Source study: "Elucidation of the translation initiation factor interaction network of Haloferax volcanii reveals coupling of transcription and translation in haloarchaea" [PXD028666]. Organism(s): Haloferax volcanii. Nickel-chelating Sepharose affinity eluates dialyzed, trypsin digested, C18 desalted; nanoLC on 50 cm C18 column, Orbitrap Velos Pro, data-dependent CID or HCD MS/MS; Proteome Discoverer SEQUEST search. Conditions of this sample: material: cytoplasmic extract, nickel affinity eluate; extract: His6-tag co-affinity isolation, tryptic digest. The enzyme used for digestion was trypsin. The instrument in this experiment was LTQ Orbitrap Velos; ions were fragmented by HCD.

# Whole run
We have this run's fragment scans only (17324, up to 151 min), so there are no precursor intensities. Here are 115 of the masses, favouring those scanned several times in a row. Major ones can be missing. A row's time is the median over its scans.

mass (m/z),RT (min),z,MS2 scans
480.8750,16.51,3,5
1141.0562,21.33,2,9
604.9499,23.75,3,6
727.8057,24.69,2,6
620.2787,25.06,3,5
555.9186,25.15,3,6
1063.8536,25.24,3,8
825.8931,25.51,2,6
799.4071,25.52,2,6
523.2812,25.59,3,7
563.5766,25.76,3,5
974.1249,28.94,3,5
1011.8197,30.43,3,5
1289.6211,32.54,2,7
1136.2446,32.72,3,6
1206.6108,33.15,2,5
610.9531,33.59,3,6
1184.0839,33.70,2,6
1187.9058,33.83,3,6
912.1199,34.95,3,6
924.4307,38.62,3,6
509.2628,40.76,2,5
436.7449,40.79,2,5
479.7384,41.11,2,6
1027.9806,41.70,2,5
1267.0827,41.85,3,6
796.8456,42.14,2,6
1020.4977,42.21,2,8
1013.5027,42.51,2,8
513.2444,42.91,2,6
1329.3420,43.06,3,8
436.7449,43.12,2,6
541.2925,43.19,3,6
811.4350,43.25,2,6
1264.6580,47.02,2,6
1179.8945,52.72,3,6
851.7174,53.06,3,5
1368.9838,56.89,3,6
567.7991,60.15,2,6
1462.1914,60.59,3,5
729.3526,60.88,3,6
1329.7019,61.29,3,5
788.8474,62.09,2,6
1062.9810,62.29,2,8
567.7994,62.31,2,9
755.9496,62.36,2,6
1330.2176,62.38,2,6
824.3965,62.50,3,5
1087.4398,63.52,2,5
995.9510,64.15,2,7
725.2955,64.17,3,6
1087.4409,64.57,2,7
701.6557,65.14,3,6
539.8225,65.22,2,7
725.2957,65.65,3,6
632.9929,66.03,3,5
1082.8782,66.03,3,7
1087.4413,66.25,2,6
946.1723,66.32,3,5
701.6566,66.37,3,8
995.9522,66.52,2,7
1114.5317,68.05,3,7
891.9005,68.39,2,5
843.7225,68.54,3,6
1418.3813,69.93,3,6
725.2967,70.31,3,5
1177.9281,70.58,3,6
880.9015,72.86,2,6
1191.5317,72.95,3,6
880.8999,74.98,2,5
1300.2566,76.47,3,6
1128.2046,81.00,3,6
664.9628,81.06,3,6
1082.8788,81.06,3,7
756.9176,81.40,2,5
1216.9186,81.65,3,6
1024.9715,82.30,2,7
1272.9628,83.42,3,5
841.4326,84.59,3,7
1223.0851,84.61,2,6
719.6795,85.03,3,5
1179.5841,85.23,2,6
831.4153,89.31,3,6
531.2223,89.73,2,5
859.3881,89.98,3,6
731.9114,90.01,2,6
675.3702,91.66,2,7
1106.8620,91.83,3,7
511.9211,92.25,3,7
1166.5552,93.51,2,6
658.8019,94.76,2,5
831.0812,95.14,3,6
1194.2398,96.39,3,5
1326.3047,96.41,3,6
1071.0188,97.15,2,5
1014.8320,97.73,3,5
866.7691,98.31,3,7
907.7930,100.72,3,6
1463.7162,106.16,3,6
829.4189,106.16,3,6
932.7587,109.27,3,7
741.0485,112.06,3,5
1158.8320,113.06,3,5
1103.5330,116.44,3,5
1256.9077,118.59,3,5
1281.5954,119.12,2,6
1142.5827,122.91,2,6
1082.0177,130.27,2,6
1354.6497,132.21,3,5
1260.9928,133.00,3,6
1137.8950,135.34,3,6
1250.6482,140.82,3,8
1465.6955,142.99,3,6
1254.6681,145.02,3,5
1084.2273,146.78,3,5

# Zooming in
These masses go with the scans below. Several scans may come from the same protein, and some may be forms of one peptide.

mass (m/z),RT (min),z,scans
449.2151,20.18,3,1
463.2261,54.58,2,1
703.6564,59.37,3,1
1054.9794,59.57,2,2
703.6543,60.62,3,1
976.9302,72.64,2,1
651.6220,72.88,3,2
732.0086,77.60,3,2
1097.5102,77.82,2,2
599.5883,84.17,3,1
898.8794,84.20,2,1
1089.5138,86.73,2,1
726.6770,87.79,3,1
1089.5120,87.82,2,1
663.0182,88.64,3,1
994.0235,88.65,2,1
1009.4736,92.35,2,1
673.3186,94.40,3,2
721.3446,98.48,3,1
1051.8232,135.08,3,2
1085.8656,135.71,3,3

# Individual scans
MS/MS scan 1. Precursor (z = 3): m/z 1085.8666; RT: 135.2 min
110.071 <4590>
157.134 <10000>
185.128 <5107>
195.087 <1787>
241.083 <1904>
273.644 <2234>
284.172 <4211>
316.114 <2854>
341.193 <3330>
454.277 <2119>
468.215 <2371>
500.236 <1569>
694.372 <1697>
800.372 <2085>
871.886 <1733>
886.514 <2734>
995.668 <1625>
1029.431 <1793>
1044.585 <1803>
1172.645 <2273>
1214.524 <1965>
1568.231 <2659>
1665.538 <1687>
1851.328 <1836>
Peptide call: AIEEGVAYLDAHEAVEDAEAGASAVFSVLGHK (90%)
Source protein: Heme-binding protein (JK351_12795, A0A8T5CGM3)
Fragment matches: 157.134 [a2], 185.128 [b2], 110.071 [immonium H], 284.172 [y2], 341.193 [y3], 316.114 [int(EEG)], 886.514 [y8], 1172.645 [y12], 454.277 [y4], 1044.585 [y10], 195.087 [int(GH)], 500.236 [b5]

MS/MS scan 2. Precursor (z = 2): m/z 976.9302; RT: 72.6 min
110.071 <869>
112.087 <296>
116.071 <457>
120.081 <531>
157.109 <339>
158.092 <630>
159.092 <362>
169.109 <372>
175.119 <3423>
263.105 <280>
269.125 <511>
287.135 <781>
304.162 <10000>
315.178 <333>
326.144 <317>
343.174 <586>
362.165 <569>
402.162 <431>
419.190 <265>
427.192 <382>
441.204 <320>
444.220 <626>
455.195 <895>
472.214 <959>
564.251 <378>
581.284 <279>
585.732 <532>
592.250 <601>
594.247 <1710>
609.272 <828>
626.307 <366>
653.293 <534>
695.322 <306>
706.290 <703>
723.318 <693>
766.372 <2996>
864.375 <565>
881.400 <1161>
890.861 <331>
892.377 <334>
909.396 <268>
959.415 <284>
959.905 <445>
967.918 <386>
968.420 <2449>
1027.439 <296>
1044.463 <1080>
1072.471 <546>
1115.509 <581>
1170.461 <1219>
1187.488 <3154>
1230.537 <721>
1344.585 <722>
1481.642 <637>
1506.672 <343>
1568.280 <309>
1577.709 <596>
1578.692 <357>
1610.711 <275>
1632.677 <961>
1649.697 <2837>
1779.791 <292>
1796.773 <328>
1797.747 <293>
Peptide call: RGEEHNWYDLSFDER (99%)
Source protein: Heme-binding protein (JK351_12795, A0A8T5CGM3)
Fragment matches: 304.162 [y2], 175.119 [y1], 1187.488 [b9], 766.372 [y6], 1649.697 [b13], 968.420 [parent-NH3²⁺], 594.247 [b9²⁺], 1170.461 [b9-NH3], 881.400 [y7], 1044.463 [y8], 1632.677 [b13-NH3], 472.214 [b4], 110.071 [immonium H], 609.272 [b5], 287.135 [y2-NH3], 1344.585 [y10], 1230.537 [y9], 706.290 [b6-NH3], 723.318 [b6], 1481.642 [y11], 158.092 [y1-NH3], 444.220 [a4], 592.250 [b5-NH3], 343.174 [b3], 864.375 [y7-NH3], 1072.471 [b8], 653.293 [y5], 585.732 [b9-NH3²⁺], 120.081 [immonium F], 402.162 [y3-NH3], 967.918 [parent-H2O²⁺], 159.092 [immonium W], 157.109 [y1-H2O], 892.377 [b7-NH3], 315.178 [a3], 441.204 [y7²⁺], 326.144 [b3-NH3], 695.322 [a6], 1027.439 [y8-NH3], 112.087 [immonium R-NH3], 909.396 [b7], 419.190 [y3]

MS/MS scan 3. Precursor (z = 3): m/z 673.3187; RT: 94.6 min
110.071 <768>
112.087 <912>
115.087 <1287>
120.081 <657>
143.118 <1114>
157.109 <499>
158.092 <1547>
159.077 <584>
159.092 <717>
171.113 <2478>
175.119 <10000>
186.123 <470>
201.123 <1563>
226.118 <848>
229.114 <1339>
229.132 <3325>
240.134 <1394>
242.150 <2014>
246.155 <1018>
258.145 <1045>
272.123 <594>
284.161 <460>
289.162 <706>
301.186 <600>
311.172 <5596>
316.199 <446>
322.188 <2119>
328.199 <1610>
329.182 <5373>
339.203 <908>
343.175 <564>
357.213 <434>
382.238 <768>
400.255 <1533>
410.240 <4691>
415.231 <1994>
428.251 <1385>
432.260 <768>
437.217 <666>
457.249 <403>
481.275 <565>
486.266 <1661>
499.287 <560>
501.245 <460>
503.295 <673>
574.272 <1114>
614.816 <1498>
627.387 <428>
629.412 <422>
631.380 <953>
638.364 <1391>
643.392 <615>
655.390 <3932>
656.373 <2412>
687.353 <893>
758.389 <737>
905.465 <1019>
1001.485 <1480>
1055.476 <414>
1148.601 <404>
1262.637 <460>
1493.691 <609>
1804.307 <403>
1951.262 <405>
Peptide call: VEAPQTDEGWFALHDFR (99%)
Source protein: Heme-binding protein (JK351_12795, A0A8T5CGM3)
Fragment matches: 175.119 [y1], 322.188 [y2], 201.123 [a2], 158.092 [y1-NH3], 229.114 [b2], 574.272 [y4], 905.465 [y7], 112.087 [immonium R-NH3], 687.353 [y5], 110.071 [immonium H], 758.389 [y6], 159.092 [immonium W], 437.217 [y3], 120.081 [immonium F], 1493.691 [y12], 157.109 [y1-H2O]

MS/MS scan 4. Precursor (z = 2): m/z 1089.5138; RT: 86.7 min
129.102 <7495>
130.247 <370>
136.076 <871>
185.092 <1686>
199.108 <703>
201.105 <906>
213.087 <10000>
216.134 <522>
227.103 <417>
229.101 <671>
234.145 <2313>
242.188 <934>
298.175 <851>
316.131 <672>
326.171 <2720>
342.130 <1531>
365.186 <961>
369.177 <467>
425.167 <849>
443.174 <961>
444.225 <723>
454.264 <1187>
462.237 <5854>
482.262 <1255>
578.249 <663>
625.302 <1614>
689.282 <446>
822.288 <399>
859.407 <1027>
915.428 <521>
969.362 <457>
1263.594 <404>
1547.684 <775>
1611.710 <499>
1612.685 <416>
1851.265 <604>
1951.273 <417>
Peptide call: LKPDIPEDTYM(ox)SFYPMSK (90%)
Source protein: Heme-binding protein (JK351_12795, A0A8T5CGM3)
Fragment matches: 129.102 [y1-H2O], 462.237 [y4], 326.171 [int(PDI)], 234.145 [y2], 625.302 [y5], 342.130 [int(PED)], 454.264 [b4], 859.407 [y7], 365.186 [y3], 443.174 [int(PEDT)], 242.188 [b2], 136.076 [immonium Y], 1547.684 [y13-CH4SO], 444.225 [y4-H2O], 316.131 [int(PMS)], 216.134 [y2-H2O]

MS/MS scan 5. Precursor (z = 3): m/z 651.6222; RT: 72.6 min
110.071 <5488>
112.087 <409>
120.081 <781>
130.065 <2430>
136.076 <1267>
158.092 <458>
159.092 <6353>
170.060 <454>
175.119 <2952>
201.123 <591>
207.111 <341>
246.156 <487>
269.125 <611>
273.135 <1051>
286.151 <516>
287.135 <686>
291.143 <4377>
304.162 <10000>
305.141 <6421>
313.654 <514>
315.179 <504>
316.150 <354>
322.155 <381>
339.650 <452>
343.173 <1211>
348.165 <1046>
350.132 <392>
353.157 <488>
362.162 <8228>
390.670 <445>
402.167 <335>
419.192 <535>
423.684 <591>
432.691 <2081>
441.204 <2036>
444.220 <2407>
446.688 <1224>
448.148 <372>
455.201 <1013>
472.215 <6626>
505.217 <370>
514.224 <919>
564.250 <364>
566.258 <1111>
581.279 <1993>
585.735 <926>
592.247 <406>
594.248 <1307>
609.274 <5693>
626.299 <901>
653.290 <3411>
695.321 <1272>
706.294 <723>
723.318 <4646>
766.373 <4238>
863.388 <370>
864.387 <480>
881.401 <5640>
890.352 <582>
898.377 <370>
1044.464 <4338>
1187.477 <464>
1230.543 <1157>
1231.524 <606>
Same neutral mass as scan 2, at another charge and at about the same time. Shared peaks include that scan's y2, y3, y5, y6, y7, y7²⁺, y8 and y9.
Peptide call: RGEEHNWYDLSFDER (99%)
Source protein: Heme-binding protein (JK351_12795, A0A8T5CGM3)
Fragment matches: 304.162 [y2], 362.162 [b6²⁺], 472.215 [b4], 305.141 [b5²⁺], 159.092 [immonium W], 609.274 [b5], 881.401 [y7], 110.071 [immonium H], 723.318 [b6], 1044.464 [y8], 766.373 [y6], 653.290 [y5], 175.119 [y1], 444.220 [a4], 432.691 [y7-NH3²⁺], 441.204 [y7²⁺], 581.279 [a5], 594.248 [b9²⁺], 695.321 [a6], 136.076 [immonium Y], 446.688 [b7-NH3²⁺], 343.173 [b3], 1230.543 [y9], 566.258 [y4], 455.201 [b7²⁺], 585.735 [b9-NH3²⁺], 514.224 [y8-NH3²⁺], 120.081 [immonium F], 706.294 [b6-NH3], 287.135 [y2-NH3], 201.123 [int(LS)], 419.192 [y3], 286.151 [y2-H2O], 315.179 [a3], 353.157 [b6-H2O²⁺], 1187.477 [b9], 158.092 [y1-NH3], 112.087 [immonium R-NH3], 592.247 [b5-NH3], 350.132 [int(SFD)], 863.388 [y7-H2O], 316.150 [int(DLS)], 402.167 [y3-NH3]

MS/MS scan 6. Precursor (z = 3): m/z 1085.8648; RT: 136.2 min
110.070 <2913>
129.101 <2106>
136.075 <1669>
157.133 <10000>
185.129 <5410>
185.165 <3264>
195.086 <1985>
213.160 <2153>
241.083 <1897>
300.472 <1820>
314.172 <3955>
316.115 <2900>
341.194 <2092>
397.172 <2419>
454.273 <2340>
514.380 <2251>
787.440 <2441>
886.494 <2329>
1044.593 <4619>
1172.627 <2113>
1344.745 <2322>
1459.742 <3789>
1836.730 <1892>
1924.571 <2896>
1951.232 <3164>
Same precursor as scan 1. The peaks in common include that scan's b2, y3, y4, y10 and y12.
Peptide call: AIEEGVAYLDAHEAVEDAEAGASAVFSVLGHK (60%)
Source protein: Heme-binding protein (JK351_12795, A0A8T5CGM3), if the peptide is right
Fragment matches: 157.133 [a2], 185.129 [b2], 1044.593 [y10], 314.172 [b3], 185.165 [int(VL-CO)], 110.070 [immonium H], 316.115 [int(EEG)], 787.440 [y7], 454.273 [y4], 213.160 [int(VL)], 1172.627 [y12], 129.101 [y1-H2O], 341.194 [y3], 195.086 [int(GH)], 136.075 [immonium Y]

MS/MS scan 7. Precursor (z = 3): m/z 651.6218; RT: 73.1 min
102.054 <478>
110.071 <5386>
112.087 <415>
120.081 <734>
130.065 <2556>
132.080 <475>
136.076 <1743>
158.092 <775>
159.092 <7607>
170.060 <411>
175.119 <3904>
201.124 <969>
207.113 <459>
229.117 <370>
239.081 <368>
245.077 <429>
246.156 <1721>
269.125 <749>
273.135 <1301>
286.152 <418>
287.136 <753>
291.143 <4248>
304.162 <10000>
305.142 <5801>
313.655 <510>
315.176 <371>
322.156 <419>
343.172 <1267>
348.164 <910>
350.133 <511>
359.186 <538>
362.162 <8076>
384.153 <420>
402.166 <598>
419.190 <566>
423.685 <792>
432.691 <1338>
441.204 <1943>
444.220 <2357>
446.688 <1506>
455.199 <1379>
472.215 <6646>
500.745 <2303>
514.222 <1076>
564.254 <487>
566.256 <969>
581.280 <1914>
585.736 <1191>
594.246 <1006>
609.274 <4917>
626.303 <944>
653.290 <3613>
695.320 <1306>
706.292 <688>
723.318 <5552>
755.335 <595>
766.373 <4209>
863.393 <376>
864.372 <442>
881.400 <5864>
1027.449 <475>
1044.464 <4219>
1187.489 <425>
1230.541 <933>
The same precursor as scan 5. Shared peaks include that scan's y3, y4, y5, y6, y7, y7²⁺, y8 and y9.
Peptide call: RGEEHNWYDLSFDER (99%)
Source protein: Heme-binding protein (JK351_12795, A0A8T5CGM3)
Fragment matches: 304.162 [y2], 362.162 [b6²⁺], 159.092 [immonium W], 472.215 [b4], 881.400 [y7], 305.142 [b5²⁺], 723.318 [b6], 110.071 [immonium H], 609.274 [b5], 1044.464 [y8], 766.373 [y6], 175.119 [y1], 653.290 [y5], 444.220 [a4], 441.204 [y7²⁺], 581.280 [a5], 136.076 [immonium Y], 446.688 [b7-NH3²⁺], 455.199 [b7²⁺], 432.691 [y7-NH3²⁺], 695.320 [a6], 343.172 [b3], 585.736 [b9-NH3²⁺], 514.222 [y8-NH3²⁺], 594.246 [b9²⁺], 201.124 [int(LS)], 566.256 [y4], 1230.541 [y9], 158.092 [y1-NH3], 287.136 [y2-NH3], 120.081 [immonium F], 706.292 [b6-NH3], 402.166 [y3-NH3], 419.190 [y3], 350.133 [int(SFD)], 102.054 [immonium E], 864.372 [y7-NH3], 245.077 [int(DE)], 1187.489 [b9], 286.152 [y2-H2O], 112.087 [immonium R-NH3], 863.393 [y7-H2O], 315.176 [a3], 229.117 [int(DL)]

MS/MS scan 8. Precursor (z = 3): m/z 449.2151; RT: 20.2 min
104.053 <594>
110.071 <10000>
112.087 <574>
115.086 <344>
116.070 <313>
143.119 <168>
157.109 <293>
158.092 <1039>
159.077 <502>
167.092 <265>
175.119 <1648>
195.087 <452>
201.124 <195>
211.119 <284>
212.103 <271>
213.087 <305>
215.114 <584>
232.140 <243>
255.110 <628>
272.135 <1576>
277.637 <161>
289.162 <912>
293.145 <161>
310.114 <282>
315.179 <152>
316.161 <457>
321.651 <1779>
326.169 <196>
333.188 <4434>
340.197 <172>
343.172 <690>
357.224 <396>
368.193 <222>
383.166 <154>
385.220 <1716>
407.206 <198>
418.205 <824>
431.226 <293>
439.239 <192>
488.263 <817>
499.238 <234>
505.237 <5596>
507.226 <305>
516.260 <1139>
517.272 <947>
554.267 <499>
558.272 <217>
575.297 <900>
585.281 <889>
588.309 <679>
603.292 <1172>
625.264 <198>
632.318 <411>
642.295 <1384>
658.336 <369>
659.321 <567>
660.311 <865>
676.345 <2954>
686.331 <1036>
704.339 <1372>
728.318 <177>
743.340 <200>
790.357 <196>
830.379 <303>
Peptide call: RDLMSTHGDTGR (99%)
Source protein: Heme-binding protein (JK351_12795, A0A8T5CGM3)
Fragment matches: 110.071 [immonium H], 505.237 [y5], 333.188 [y3], 676.345 [a6], 321.651 [y6²⁺], 385.220 [b3], 175.119 [y1], 272.135 [b2], 642.295 [y6], 704.339 [b6], 603.292 [b5], 516.260 [b4], 158.092 [y1-NH3], 686.331 [b6-H2O], 575.297 [a5], 585.281 [b5-H2O], 488.263 [a4], 255.110 [b2-NH3], 104.053 [immonium M], 215.114 [y2-NH3], 112.087 [immonium R-NH3], 159.077 [int(TG)], 316.161 [y3-NH3], 195.087 [int(HG)], 357.224 [a3], 507.226 [b9²⁺], 830.379 [y8], 157.109 [y1-H2O], 310.114 [int(HGD)], 167.092 [int(HG-CO)], 232.140 [y2], 499.238 [b4-NH3], 368.193 [b3-NH3], 743.340 [y7], 625.264 [y6-NH3], 293.145 [b5-H2O²⁺], 383.166 [int(STHG)], 315.179 [y3-H2O]

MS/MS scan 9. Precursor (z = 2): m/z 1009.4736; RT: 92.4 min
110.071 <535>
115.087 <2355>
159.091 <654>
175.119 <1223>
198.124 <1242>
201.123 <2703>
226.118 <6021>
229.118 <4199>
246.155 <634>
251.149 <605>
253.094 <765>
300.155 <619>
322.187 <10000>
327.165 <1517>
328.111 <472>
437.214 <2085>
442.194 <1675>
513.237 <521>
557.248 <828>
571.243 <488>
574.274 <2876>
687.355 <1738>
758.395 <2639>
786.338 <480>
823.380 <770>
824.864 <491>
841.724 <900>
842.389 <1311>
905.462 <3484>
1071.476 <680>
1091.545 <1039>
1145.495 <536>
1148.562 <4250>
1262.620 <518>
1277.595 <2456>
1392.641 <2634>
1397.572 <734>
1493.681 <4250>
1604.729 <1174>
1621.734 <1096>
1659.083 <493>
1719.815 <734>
Same neutral mass as scan 3, in a different charge state, but 2 min earlier. The peaks in common include scan 3's y1, y2, y3, y4, y5, y6, y7 and y12.
Peptide call: VEAPQTDEGWFALHDFR (99%)
Source protein: Heme-binding protein (JK351_12795, A0A8T5CGM3)
Fragment matches: 322.187 [y2], 226.118 [int(PQ)], 1148.562 [y9], 1493.681 [y12], 229.118 [b2], 905.462 [y7], 574.274 [y4], 201.123 [a2], 758.395 [y6], 1392.641 [y11], 1277.595 [y10], 437.214 [y3], 687.355 [y5], 442.194 [int(PQTD)], 327.165 [int(PQT)], 198.124 [int(PQ-CO)], 175.119 [y1], 1604.729 [y13-NH3], 1621.734 [y13], 1091.545 [y8], 557.248 [y4-NH3], 253.094 [int(HD)], 159.091 [immonium W], 300.155 [b3], 251.149 [int(LH)], 110.071 [immonium H]

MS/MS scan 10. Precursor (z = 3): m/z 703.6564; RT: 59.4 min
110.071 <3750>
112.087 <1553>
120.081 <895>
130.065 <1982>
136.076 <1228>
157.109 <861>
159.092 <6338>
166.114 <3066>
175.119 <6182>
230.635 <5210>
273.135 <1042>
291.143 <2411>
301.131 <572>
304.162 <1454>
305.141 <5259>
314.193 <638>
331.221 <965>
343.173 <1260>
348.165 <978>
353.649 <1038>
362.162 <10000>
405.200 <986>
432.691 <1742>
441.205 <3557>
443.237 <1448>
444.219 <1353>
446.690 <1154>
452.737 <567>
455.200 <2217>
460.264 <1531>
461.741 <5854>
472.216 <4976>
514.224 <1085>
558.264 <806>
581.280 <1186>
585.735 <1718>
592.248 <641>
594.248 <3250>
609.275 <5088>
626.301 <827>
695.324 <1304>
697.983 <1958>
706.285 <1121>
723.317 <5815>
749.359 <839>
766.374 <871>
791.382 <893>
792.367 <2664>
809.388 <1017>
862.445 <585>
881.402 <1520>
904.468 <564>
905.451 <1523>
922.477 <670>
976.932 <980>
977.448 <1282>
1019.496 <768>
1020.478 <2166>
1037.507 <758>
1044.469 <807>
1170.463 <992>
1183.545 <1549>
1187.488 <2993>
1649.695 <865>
Against scan 2, this peptide measures about 156.10 Da heavier. The peaks in common include that scan's b3, b4, b5, b6, b9, b9²⁺, b13 and y1. Shifted by that mass: that scan's y2 to 460.264 (y3 here), y5 to 809.388 (y6 here), y6 to 922.477 (y7 here), y7 to 1037.507 (y8 here).
Peptide call: RGEEHNWYDLSFDERR (99%)
Source protein: Heme-binding protein (JK351_12795, A0A8T5CGM3)
Fragment matches: 362.162 [b6²⁺], 159.092 [immonium W], 175.119 [y1], 461.741 [y7²⁺], 723.317 [b6], 305.141 [b5²⁺], 230.635 [y3²⁺], 609.275 [b5], 472.216 [b4], 110.071 [immonium H], 594.248 [b9²⁺], 166.114 [y2²⁺], 1187.488 [b9], 792.367 [y6-NH3], 455.200 [b7²⁺], 1020.478 [y8-NH3], 697.983 [parent-NH3³⁺], 585.735 [b9-NH3²⁺], 112.087 [immonium R-NH3], 1183.545 [y9-NH3], 460.264 [y3], 905.451 [y7-NH3], 443.237 [y3-NH3], 444.219 [a4], 695.324 [a6], 343.173 [b3], 136.076 [immonium Y], 581.280 [a5], 446.690 [b7-NH3²⁺], 706.285 [b6-NH3], 273.135 [int(NW-CO)], 353.649 [b6-NH3²⁺], 809.388 [y6], 1170.463 [b9-NH3], 405.200 [y6²⁺], 976.932 [y15²⁺], 331.221 [y2], 120.081 [immonium F], 791.382 [y6-H2O], 1649.695 [b13], 157.109 [y1-H2O], 558.264 [y4-NH3], 1019.496 [y8-H2O], 1037.507 [y8], 922.477 [y7], 592.248 [b5-NH3], 314.193 [y2-NH3], 301.131 [int(NW)], 452.737 [y7-H2O²⁺], 904.468 [y7-H2O]

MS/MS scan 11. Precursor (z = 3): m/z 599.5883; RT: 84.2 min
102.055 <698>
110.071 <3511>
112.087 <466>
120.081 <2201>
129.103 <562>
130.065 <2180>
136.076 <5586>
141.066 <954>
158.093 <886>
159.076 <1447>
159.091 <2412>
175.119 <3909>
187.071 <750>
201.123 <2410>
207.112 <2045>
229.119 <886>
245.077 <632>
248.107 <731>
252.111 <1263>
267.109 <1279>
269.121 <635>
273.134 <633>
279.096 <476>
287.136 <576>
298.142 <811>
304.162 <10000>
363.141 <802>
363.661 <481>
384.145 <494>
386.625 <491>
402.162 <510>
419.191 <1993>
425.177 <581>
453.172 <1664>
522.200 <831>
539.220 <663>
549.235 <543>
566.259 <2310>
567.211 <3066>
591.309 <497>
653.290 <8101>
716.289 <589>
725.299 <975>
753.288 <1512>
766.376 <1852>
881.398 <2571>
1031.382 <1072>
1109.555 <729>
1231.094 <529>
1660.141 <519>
Relative to scan 7, this peptide measures about 156.10 Da lighter. Recurring here: that scan's y1, y2, y3, y4, y5, y6 and y7. Shifted by that mass: that scan's b3 to 187.071 (b2 here), b5 to 453.172 (b4 here), b6 to 567.211 (b5 here), b9 to 1031.382 (b8 here).
Peptide call: GEEHNWYDLSFDER (99%)
Source protein: Heme-binding protein (JK351_12795, A0A8T5CGM3)
Fragment matches: 304.162 [y2], 653.290 [y5], 136.076 [immonium Y], 175.119 [y1], 110.071 [immonium H], 567.211 [b5], 881.398 [y7], 159.091 [immonium W], 201.123 [int(LS)], 566.259 [y4], 120.081 [immonium F], 419.191 [y3], 766.376 [y6], 453.172 [b4], 753.288 [b6], 159.076 [a2], 267.109 [int(EH)], 252.111 [int(HN)], 1031.382 [b8], 725.299 [a6], 158.093 [y1-NH3], 229.119 [int(DL)], 187.071 [b2], 102.055 [immonium E], 539.220 [a5], 245.077 [int(DE)], 425.177 [a4], 287.136 [y2-NH3], 549.235 [y4-NH3], 402.162 [y3-NH3], 279.096 [int(YD)], 112.087 [immonium R-NH3]

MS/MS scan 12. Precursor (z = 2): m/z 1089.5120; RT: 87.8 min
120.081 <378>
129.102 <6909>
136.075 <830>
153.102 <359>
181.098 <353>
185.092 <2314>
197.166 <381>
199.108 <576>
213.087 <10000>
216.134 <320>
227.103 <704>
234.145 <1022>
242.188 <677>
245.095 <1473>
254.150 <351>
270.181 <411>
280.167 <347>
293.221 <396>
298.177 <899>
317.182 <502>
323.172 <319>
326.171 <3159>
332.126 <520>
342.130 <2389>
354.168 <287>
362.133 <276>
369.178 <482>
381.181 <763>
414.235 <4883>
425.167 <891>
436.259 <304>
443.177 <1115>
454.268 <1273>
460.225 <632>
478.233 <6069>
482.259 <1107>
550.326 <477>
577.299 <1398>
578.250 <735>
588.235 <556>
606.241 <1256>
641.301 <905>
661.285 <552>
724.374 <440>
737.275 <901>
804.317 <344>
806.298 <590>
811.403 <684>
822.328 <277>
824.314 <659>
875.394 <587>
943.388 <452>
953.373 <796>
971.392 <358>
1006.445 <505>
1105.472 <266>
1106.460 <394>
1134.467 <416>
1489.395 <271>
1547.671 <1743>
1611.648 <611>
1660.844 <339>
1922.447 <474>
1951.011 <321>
Same precursor as scan 4. A modification may sit on another residue here, which would move the fragments between the two sites. Shared peaks include scan 4's b2, b4 and y2.
Peptide call: LKPDIPEDTYMSFYPM(ox)SK (99%)
Source protein: Heme-binding protein (JK351_12795, A0A8T5CGM3)
Fragment matches: 129.102 [y1-H2O], 478.233 [y4], 414.235 [y4-CH4SO], 326.171 [int(PDI)], 342.130 [int(PED)], 1547.671 [y13-CH4SO], 577.299 [y5-CH4SO], 454.268 [b4], 606.241 [int(PEDTY)], 443.177 [int(PEDT)], 234.145 [y2], 641.301 [y5], 136.075 [immonium Y], 381.181 [y3], 811.403 [y7-CH4SO], 242.188 [b2], 460.225 [y4-H2O], 875.394 [y7], 332.126 [int(PM(ox)S)], 1006.445 [y8], 317.182 [y3-CH4SO], 550.326 [b5-NH3], 120.081 [immonium F], 216.134 [y2-H2O], 436.259 [b4-H2O]

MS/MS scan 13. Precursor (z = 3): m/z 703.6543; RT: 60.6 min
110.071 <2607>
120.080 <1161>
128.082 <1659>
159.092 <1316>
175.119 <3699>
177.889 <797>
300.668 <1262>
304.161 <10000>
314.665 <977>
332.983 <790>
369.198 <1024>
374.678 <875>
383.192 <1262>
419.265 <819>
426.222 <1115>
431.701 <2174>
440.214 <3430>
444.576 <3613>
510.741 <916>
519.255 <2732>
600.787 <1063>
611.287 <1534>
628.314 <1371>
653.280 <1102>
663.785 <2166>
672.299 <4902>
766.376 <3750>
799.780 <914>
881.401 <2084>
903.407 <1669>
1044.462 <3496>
Relative to scan 2, the neutral mass is about 156.10 Da heavier. Recurring here: scan 2's y1, y2, y5, y6, y7 and y8. Moved by the same mass, divided by the ion's charge: scan 2's b4 to 628.314 (b5 here), b9²⁺ to 672.299 (b10²⁺ here).
Peptide call: RRGEEHNWYDLSFDER (99%)
Source protein: Heme-binding protein (JK351_12795, A0A8T5CGM3)
Fragment matches: 304.161 [y2], 672.299 [b10²⁺], 766.376 [y6], 175.119 [y1], 1044.462 [y8], 440.214 [b7²⁺], 110.071 [immonium H], 431.701 [b7-NH3²⁺], 663.785 [b10-NH3²⁺], 881.401 [y7], 903.407 [b14²⁺], 611.287 [b5-NH3], 628.314 [b5], 159.092 [immonium W], 383.192 [b6²⁺], 120.080 [immonium F], 653.280 [y5], 314.665 [b5²⁺], 374.678 [b6-NH3²⁺]

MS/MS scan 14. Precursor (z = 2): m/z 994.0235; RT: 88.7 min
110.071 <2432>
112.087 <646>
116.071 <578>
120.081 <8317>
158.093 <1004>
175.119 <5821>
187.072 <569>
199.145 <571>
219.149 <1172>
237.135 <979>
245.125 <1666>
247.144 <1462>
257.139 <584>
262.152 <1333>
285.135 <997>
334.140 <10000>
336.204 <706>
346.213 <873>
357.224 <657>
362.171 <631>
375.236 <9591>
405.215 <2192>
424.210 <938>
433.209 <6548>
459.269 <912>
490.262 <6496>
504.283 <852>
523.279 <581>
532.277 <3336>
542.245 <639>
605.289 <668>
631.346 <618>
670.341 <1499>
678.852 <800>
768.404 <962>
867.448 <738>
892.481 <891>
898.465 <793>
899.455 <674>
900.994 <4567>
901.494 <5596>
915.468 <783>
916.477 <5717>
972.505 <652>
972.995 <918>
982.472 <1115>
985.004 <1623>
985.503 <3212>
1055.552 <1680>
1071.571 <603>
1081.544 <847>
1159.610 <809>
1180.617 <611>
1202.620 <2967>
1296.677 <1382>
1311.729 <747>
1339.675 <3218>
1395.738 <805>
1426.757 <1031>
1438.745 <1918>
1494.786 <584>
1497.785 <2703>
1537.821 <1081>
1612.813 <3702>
Peptide call: ADFVVVHFRPTLDDISR (99%)
Source protein: Heme-binding protein (JK351_12795, A0A8T5CGM3)
Fragment matches: 334.140 [b3], 375.236 [y3], 120.081 [immonium F], 433.209 [b4], 490.262 [y4], 175.119 [y1], 916.477 [y8], 901.494 [y15²⁺ isotope], 900.994 [y15²⁺], 1612.813 [b14], 532.277 [b5], 1339.675 [y11-NH3], 985.503 [parent-NH3²⁺], 1202.620 [y10-NH3], 1497.785 [b13], 110.071 [immonium H], 405.215 [a4], 1438.745 [y12-NH3], 1055.552 [y9-NH3], 245.125 [y2-NH3], 670.341 [y11-NH3²⁺], 247.144 [int(FV)], 262.152 [y2], 219.149 [int(FV-CO)], 1537.821 [y13-NH3], 158.093 [y1-NH3], 285.135 [int(HF)], 237.135 [int(VH)], 768.404 [b7], 892.481 [y15-NH3²⁺], 346.213 [int(FVV)], 504.283 [a5], 678.852 [y11²⁺], 898.465 [y8-H2O], 915.468 [b8], 336.204 [int(VVH)], 899.455 [y8-NH3], 605.289 [y5], 357.224 [y3-H2O], 112.087 [immonium R-NH3], 542.245 [int(PTLDD)], 362.171 [int(DFV)], 631.346 [b6], 1071.571 [b9], 257.139 [int(HF-CO)], 199.145 [int(VV)], 187.072 [b2]

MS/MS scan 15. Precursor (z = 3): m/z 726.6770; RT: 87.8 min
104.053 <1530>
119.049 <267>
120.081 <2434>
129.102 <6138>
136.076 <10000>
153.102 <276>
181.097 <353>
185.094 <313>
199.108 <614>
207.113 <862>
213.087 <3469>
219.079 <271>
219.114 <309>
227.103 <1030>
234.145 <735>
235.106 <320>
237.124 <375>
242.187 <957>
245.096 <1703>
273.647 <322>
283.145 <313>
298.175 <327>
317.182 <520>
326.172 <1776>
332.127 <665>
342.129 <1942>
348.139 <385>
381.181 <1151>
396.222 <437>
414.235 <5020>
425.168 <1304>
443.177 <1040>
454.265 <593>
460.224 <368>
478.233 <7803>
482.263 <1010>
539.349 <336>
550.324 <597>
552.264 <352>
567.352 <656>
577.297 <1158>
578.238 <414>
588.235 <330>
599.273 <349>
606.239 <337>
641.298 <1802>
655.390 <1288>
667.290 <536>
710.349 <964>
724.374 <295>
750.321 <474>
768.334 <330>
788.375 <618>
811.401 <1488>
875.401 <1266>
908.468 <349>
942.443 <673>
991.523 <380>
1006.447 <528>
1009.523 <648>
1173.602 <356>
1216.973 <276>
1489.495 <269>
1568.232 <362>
The same neutral mass as scan 12, in a different charge state and at about the same time. Shared peaks include that scan's b2, b4, y2, y3, y4, y5, y7 and y8.
Peptide call: LKPDIPEDTYMSFYPM(ox)SK (99%)
Source protein: Heme-binding protein (JK351_12795, A0A8T5CGM3)
Fragment matches: 136.076 [immonium Y], 478.233 [y4], 129.102 [y1-H2O], 414.235 [y4-CH4SO], 213.087 [int(PD)], 120.081 [immonium F], 342.129 [int(PED)], 641.298 [y5], 326.172 [int(PDI)], 245.096 [int(PM(ox))], 104.053 [immonium M], 811.401 [y7-CH4SO], 875.401 [y7], 577.297 [y5-CH4SO], 381.181 [y3], 443.177 [int(PEDT)], 227.103 [int(PE)], 242.187 [b2], 207.113 [int(SF-CO)], 234.145 [y2], 942.443 [y8-CH4SO], 332.127 [int(PM(ox)S)], 567.352 [b5], 1009.523 [b9], 788.375 [y6], 199.108 [int(PE-CO)], 550.324 [b5-NH3], 454.265 [b4], 667.290 [int(PDIPED)], 1006.447 [y8], 317.182 [y3-CH4SO], 991.523 [b9-H2O], 460.224 [y4-H2O], 552.264 [int(PDIPE)], 908.468 [b8], 606.239 [int(PEDTY)], 235.106 [int(SF)], 185.094 [int(PD-CO)], 219.079 [int(MS)]

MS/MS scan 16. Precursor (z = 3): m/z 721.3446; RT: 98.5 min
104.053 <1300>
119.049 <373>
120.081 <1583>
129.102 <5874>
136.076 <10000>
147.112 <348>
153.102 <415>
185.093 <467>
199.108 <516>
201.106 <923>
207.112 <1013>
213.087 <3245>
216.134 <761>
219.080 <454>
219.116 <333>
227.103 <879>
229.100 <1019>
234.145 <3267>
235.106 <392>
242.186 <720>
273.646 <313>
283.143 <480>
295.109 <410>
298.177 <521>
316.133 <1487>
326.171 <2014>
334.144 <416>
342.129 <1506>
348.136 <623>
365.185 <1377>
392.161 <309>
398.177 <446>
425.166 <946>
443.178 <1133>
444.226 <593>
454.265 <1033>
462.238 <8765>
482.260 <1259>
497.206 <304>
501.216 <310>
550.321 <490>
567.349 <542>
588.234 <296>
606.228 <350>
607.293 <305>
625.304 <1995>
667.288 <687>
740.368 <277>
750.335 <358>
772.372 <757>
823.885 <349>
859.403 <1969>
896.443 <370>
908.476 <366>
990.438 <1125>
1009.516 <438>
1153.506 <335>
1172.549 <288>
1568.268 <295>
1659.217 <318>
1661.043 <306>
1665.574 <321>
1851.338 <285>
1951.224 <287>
Relative to scan 15, this peptide measures about 16.00 Da lighter. The peaks in common include that scan's b2, b4, b5, b8, b9 and y2. Shifted by that mass: scan 15's y3 to 365.185, y4 to 462.238, y5 to 625.304, y6 to 772.372, y7 to 859.403.
Peptide call: LKPDIPEDTYMSFYPMSK (99%)
Source protein: Heme-binding protein (JK351_12795, A0A8T5CGM3)
Fragment matches: 136.076 [immonium Y], 462.238 [y4], 129.102 [y1-H2O], 234.145 [y2], 213.087 [int(PD)], 326.171 [int(PDI)], 625.304 [y5], 859.403 [y7], 120.081 [immonium F], 342.129 [int(PED)], 316.133 [int(PMS)], 365.185 [y3], 104.053 [immonium M], 443.178 [int(PEDT)], 990.438 [y8], 454.265 [b4], 229.100 [int(PM)], 207.112 [int(SF-CO)], 201.106 [int(PM-CO)], 227.103 [int(PE)], 216.134 [y2-H2O], 772.372 [y6], 242.186 [b2], 444.226 [y4-H2O], 567.349 [b5], 199.108 [int(PE-CO)], 550.321 [b5-NH3], 185.093 [int(PD-CO)], 219.080 [int(MS)], 1009.516 [b9], 295.109 [int(YM)], 235.106 [int(SF)], 908.476 [b8], 147.112 [y1], 1153.506 [y9], 392.161 [int(YPM)], 607.293 [y5-H2O]

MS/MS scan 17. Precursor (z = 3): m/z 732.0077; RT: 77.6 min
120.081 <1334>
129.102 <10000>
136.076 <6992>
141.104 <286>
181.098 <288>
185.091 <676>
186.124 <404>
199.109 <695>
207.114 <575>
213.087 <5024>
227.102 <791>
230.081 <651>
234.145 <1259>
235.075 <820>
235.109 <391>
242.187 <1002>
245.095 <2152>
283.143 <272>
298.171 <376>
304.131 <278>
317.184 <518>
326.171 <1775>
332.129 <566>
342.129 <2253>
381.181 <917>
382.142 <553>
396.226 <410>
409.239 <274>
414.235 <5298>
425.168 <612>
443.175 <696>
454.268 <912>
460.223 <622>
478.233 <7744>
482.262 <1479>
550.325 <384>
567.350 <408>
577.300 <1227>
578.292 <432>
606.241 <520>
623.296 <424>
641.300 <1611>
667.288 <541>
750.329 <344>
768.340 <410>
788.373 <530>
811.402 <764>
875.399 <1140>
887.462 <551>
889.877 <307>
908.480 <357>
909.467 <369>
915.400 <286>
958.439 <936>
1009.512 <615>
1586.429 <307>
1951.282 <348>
Relative to scan 4, this peptide measures about 15.99 Da heavier. Shared peaks include scan 4's b2, b4 and y2. Moved by the same mass: that scan's y3 to 381.181, y4 to 478.233, y5 to 641.300, y7 to 875.399.
Peptide call: LKPDIPEDTYM(ox)SFYPM(ox)SK (99%)
Source protein: Heme-binding protein (JK351_12795, A0A8T5CGM3)
Fragment matches: 129.102 [y1-H2O], 478.233 [y4], 136.076 [immonium Y], 414.235 [y4-CH4SO], 342.129 [int(PED)], 326.171 [int(PDI)], 641.300 [y5], 120.081 [immonium F], 234.145 [y2], 577.300 [y5-CH4SO], 875.399 [y7], 242.187 [b2], 958.439 [y8-CH4SO], 381.181 [y3], 454.268 [b4], 811.402 [y7-CH4SO], 443.175 [int(PEDT)], 460.223 [y4-H2O], 1009.512 [b9], 332.129 [int(PM(ox)S)], 382.142 [int(M(ox)SF)], 788.373 [y6], 606.241 [int(PEDTY)], 317.184 [y3-CH4SO], 578.292 [b10-NH3²⁺], 623.296 [y5-H2O], 567.350 [b5], 550.325 [b5-NH3], 908.480 [b8]

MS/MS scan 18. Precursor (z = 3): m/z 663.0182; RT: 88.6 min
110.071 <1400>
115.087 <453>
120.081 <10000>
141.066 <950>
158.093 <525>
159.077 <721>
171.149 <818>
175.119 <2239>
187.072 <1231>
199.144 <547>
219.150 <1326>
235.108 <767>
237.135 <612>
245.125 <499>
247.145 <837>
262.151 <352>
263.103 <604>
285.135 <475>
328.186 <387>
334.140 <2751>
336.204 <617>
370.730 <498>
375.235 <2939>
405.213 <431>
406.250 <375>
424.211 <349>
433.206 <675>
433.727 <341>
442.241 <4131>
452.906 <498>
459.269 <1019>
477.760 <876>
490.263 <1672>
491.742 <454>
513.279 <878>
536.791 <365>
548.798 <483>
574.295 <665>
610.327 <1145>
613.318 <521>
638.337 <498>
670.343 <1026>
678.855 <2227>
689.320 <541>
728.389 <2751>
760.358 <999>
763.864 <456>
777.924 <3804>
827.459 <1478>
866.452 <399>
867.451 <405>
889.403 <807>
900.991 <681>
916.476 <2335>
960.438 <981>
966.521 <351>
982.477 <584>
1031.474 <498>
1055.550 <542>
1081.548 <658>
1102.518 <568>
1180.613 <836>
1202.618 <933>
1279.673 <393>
Same neutral mass as scan 14, in a different charge state and at about the same time. The peaks in common include scan 14's b4, y1, y2, y3, y4, y8, y11²⁺ and y15²⁺.
Peptide call: ADFVVVHFRPTLDDISR (99%)
Source protein: Heme-binding protein (JK351_12795, A0A8T5CGM3)
Fragment matches: 120.081 [immonium F], 777.924 [y13²⁺], 375.235 [y3], 334.140 [b3], 728.389 [y12²⁺], 916.476 [y8], 175.119 [y1], 678.855 [y11²⁺], 490.263 [y4], 827.459 [y14²⁺], 110.071 [immonium H], 219.150 [int(FV-CO)], 187.072 [b2], 610.327 [y10²⁺], 670.343 [y11-NH3²⁺], 1202.618 [y10-NH3], 247.145 [int(FV)], 171.149 [int(VV-CO)], 235.108 [int(DF-CO)], 159.077 [a2], 900.991 [y15²⁺], 433.206 [b4], 336.204 [int(VVH)], 237.135 [int(VH)], 263.103 [int(DF)], 199.144 [int(VV)], 1055.550 [y9-NH3], 158.093 [y1-NH3], 245.125 [y2-NH3], 285.135 [int(HF)], 405.213 [a4], 536.791 [y9²⁺], 262.151 [y2]

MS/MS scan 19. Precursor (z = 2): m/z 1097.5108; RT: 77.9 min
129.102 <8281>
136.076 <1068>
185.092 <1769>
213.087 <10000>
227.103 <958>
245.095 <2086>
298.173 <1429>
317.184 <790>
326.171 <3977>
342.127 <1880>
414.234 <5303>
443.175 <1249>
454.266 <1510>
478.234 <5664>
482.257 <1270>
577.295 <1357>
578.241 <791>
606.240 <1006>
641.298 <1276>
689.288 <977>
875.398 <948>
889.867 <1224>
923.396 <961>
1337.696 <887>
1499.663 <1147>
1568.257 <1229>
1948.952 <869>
Same neutral mass as scan 17, in a different charge state and at about the same time. The peaks in common include that scan's b4, y4, y5 and y7.
Peptide call: LKPDIPEDTYM(ox)SFYPM(ox)SK (60%)
Source protein: Heme-binding protein (JK351_12795, A0A8T5CGM3), if the peptide is right
Fragment matches: 129.102 [y1-H2O], 478.234 [y4], 414.234 [y4-CH4SO], 454.266 [b4], 577.295 [y5-CH4SO], 641.298 [y5], 136.076 [immonium Y], 875.398 [y7], 317.184 [y3-CH4SO]

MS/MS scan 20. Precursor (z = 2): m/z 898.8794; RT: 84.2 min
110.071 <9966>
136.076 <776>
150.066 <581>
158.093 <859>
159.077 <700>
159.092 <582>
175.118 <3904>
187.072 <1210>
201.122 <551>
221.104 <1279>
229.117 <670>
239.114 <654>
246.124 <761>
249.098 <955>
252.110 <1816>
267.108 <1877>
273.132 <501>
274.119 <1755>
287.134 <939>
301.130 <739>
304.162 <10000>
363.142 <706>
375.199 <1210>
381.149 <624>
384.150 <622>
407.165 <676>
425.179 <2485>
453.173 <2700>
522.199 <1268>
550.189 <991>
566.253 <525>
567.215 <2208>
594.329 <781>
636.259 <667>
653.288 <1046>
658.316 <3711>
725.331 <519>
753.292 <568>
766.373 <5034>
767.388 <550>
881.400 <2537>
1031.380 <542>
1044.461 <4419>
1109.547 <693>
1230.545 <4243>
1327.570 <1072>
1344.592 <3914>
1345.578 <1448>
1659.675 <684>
The same neutral mass as scan 11, in a different charge state and at about the same time. The peaks in common include scan 11's b6, b8, y1, y2, y4, y5, y6 and y7.
Peptide call: GEEHNWYDLSFDER (99%)
Source protein: Heme-binding protein (JK351_12795, A0A8T5CGM3)
Fragment matches: 304.162 [y2], 110.071 [immonium H], 766.373 [y6], 1044.461 [y8], 1230.545 [y9], 1344.592 [y10], 175.118 [y1], 453.173 [b4], 881.400 [y7], 425.179 [a4], 567.215 [b5], 267.108 [int(EH)], 252.110 [int(HN)], 187.072 [b2], 1327.570 [y10-NH3], 653.288 [y5], 550.189 [b5-NH3], 249.098 [int(EH-H2O)], 287.134 [y2-NH3], 158.093 [y1-NH3], 136.076 [immonium Y], 301.130 [int(NW)], 363.142 [int(EHN-H2O)], 159.077 [a2], 229.117 [int(DL)], 636.259 [y5-NH3], 239.114 [int(EH-CO)], 381.149 [int(EHN)], 159.092 [immonium W], 753.292 [b6], 201.122 [int(LS)], 1031.380 [b8], 566.253 [y4], 273.132 [int(NW-CO)]

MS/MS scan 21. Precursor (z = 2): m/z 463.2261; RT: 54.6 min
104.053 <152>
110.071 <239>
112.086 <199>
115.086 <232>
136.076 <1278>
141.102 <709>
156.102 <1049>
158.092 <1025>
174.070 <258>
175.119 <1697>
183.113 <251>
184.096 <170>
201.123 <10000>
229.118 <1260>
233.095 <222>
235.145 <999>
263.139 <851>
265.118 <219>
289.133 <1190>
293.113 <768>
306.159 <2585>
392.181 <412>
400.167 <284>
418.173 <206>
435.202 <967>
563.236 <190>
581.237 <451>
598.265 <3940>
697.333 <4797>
Peptide call: DIVYEMR (99%)
Source protein: Heme-binding protein (JK351_12795, A0A8T5CGM3)
Fragment matches: 201.123 [a2], 697.333 [y5], 598.265 [y4], 306.159 [y2], 175.119 [y1], 136.076 [immonium Y], 229.118 [b2], 289.133 [y2-NH3], 158.092 [y1-NH3], 235.145 [int(VY-CO)], 435.202 [y3], 263.139 [int(VY)], 293.113 [int(YE)], 581.237 [y4-NH3], 392.181 [int(VYE)], 265.118 [int(YE-CO)], 418.173 [y3-NH3], 112.086 [immonium R-NH3], 104.053 [immonium M]

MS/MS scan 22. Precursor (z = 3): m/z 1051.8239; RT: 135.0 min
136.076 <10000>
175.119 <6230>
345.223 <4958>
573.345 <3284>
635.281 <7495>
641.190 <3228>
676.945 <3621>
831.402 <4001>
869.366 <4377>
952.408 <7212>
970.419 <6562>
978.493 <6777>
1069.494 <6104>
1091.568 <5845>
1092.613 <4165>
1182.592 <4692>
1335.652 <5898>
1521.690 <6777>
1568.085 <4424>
Peptide call: PHGEDVYATVLYSEADADELFEEVEGLR (90%)
Source protein: Heme-binding protein (JK351_12795, A0A8T5CGM3)
Fragment matches: 136.076 [immonium Y], 635.281 [b6], 952.408 [b9-H2O], 978.493 [y8], 1521.690 [y13], 970.419 [b9], 175.119 [y1], 1069.494 [b10], 1335.652 [y11], 1091.568 [y9], 345.223 [y3], 1182.592 [b11], 869.366 [b8], 573.345 [y5]

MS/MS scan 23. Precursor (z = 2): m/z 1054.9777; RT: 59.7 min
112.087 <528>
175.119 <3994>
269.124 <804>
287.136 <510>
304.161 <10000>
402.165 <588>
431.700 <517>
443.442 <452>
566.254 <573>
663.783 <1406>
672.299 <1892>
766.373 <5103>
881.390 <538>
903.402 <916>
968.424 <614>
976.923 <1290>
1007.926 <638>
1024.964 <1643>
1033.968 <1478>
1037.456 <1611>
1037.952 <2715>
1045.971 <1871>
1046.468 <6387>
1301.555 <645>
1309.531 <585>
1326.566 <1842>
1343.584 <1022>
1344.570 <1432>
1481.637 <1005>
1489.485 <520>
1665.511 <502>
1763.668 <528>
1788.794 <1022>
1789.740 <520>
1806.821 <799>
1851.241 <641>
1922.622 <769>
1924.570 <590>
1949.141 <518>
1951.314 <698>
Same neutral mass as scan 13, in a different charge state. Recurring here: that scan's b10²⁺, b14²⁺, y1, y2, y6 and y7.
Peptide call: RRGEEHNWYDLSFDER (99%)
Source protein: Heme-binding protein (JK351_12795, A0A8T5CGM3)
Fragment matches: 304.161 [y2], 1046.468 [parent-NH3²⁺], 766.373 [y6], 175.119 [y1], 672.299 [b10²⁺], 1045.971 [parent-H2O²⁺], 1326.566 [b10-NH3], 1344.570 [y10], 663.783 [b10-NH3²⁺], 976.923 [y15²⁺], 1788.794 [b14-NH3], 1343.584 [b10], 1481.637 [y11], 903.402 [b14²⁺], 968.424 [y15-NH3²⁺], 402.165 [y3-NH3], 566.254 [y4], 881.390 [y7], 112.087 [immonium R-NH3], 287.136 [y2-NH3]

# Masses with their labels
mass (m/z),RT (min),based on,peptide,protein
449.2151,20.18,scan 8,RDLMSTHGDTGR,Heme-binding protein (A0A8T5CGM3)
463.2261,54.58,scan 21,DIVYEMR,Heme-binding protein (A0A8T5CGM3)
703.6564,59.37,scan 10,RGEEHNWYDLSFDERR,Heme-binding protein (A0A8T5CGM3)
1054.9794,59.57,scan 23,RRGEEHNWYDLSFDER,Heme-binding protein (A0A8T5CGM3)
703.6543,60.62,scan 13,RRGEEHNWYDLSFDER,Heme-binding protein (A0A8T5CGM3)
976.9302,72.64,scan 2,RGEEHNWYDLSFDER,Heme-binding protein (A0A8T5CGM3)
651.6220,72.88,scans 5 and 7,RGEEHNWYDLSFDER,Heme-binding protein (A0A8T5CGM3)
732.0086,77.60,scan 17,LKPDIPEDTYM(ox)SFYPM(ox)SK,Heme-binding protein (A0A8T5CGM3)
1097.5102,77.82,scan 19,LKPDIPEDTYM(ox)SFYPM(ox)SK (uncertain),"Heme-binding protein (A0A8T5CGM3), if the peptide is right"
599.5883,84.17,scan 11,GEEHNWYDLSFDER,Heme-binding protein (A0A8T5CGM3)
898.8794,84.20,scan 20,GEEHNWYDLSFDER,Heme-binding protein (A0A8T5CGM3)
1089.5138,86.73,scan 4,LKPDIPEDTYM(ox)SFYPMSK,Heme-binding protein (A0A8T5CGM3)
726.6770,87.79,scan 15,LKPDIPEDTYMSFYPM(ox)SK,Heme-binding protein (A0A8T5CGM3)
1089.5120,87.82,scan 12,LKPDIPEDTYMSFYPM(ox)SK,Heme-binding protein (A0A8T5CGM3)
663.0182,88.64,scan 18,ADFVVVHFRPTLDDISR,Heme-binding protein (A0A8T5CGM3)
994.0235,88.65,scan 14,ADFVVVHFRPTLDDISR,Heme-binding protein (A0A8T5CGM3)
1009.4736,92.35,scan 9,VEAPQTDEGWFALHDFR,Heme-binding protein (A0A8T5CGM3)
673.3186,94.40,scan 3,VEAPQTDEGWFALHDFR,Heme-binding protein (A0A8T5CGM3)
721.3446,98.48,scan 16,LKPDIPEDTYMSFYPMSK,Heme-binding protein (A0A8T5CGM3)
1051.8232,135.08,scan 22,PHGEDVYATVLYSEADADELFEEVEGLR,Heme-binding protein (A0A8T5CGM3)
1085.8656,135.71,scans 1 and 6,AIEEGVAYLDAHEAVEDAEAGASAVFSVLGHK,Heme-binding protein (A0A8T5CGM3)

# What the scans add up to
- Scans 1, 2, 3, 4, 5, 7, 8, 9, 10, 11, 12, 13, 14, 15, 16, 17, 18, 20, 21, 22 and 23: 11 peptides of Heme-binding protein (JK351_12795, A0A8T5CGM3). These scans cover residues 2-18, 36-84, 138-183, 218-224 and 325-352 of its 501 residues. Scans 6 and 19 may belong here too.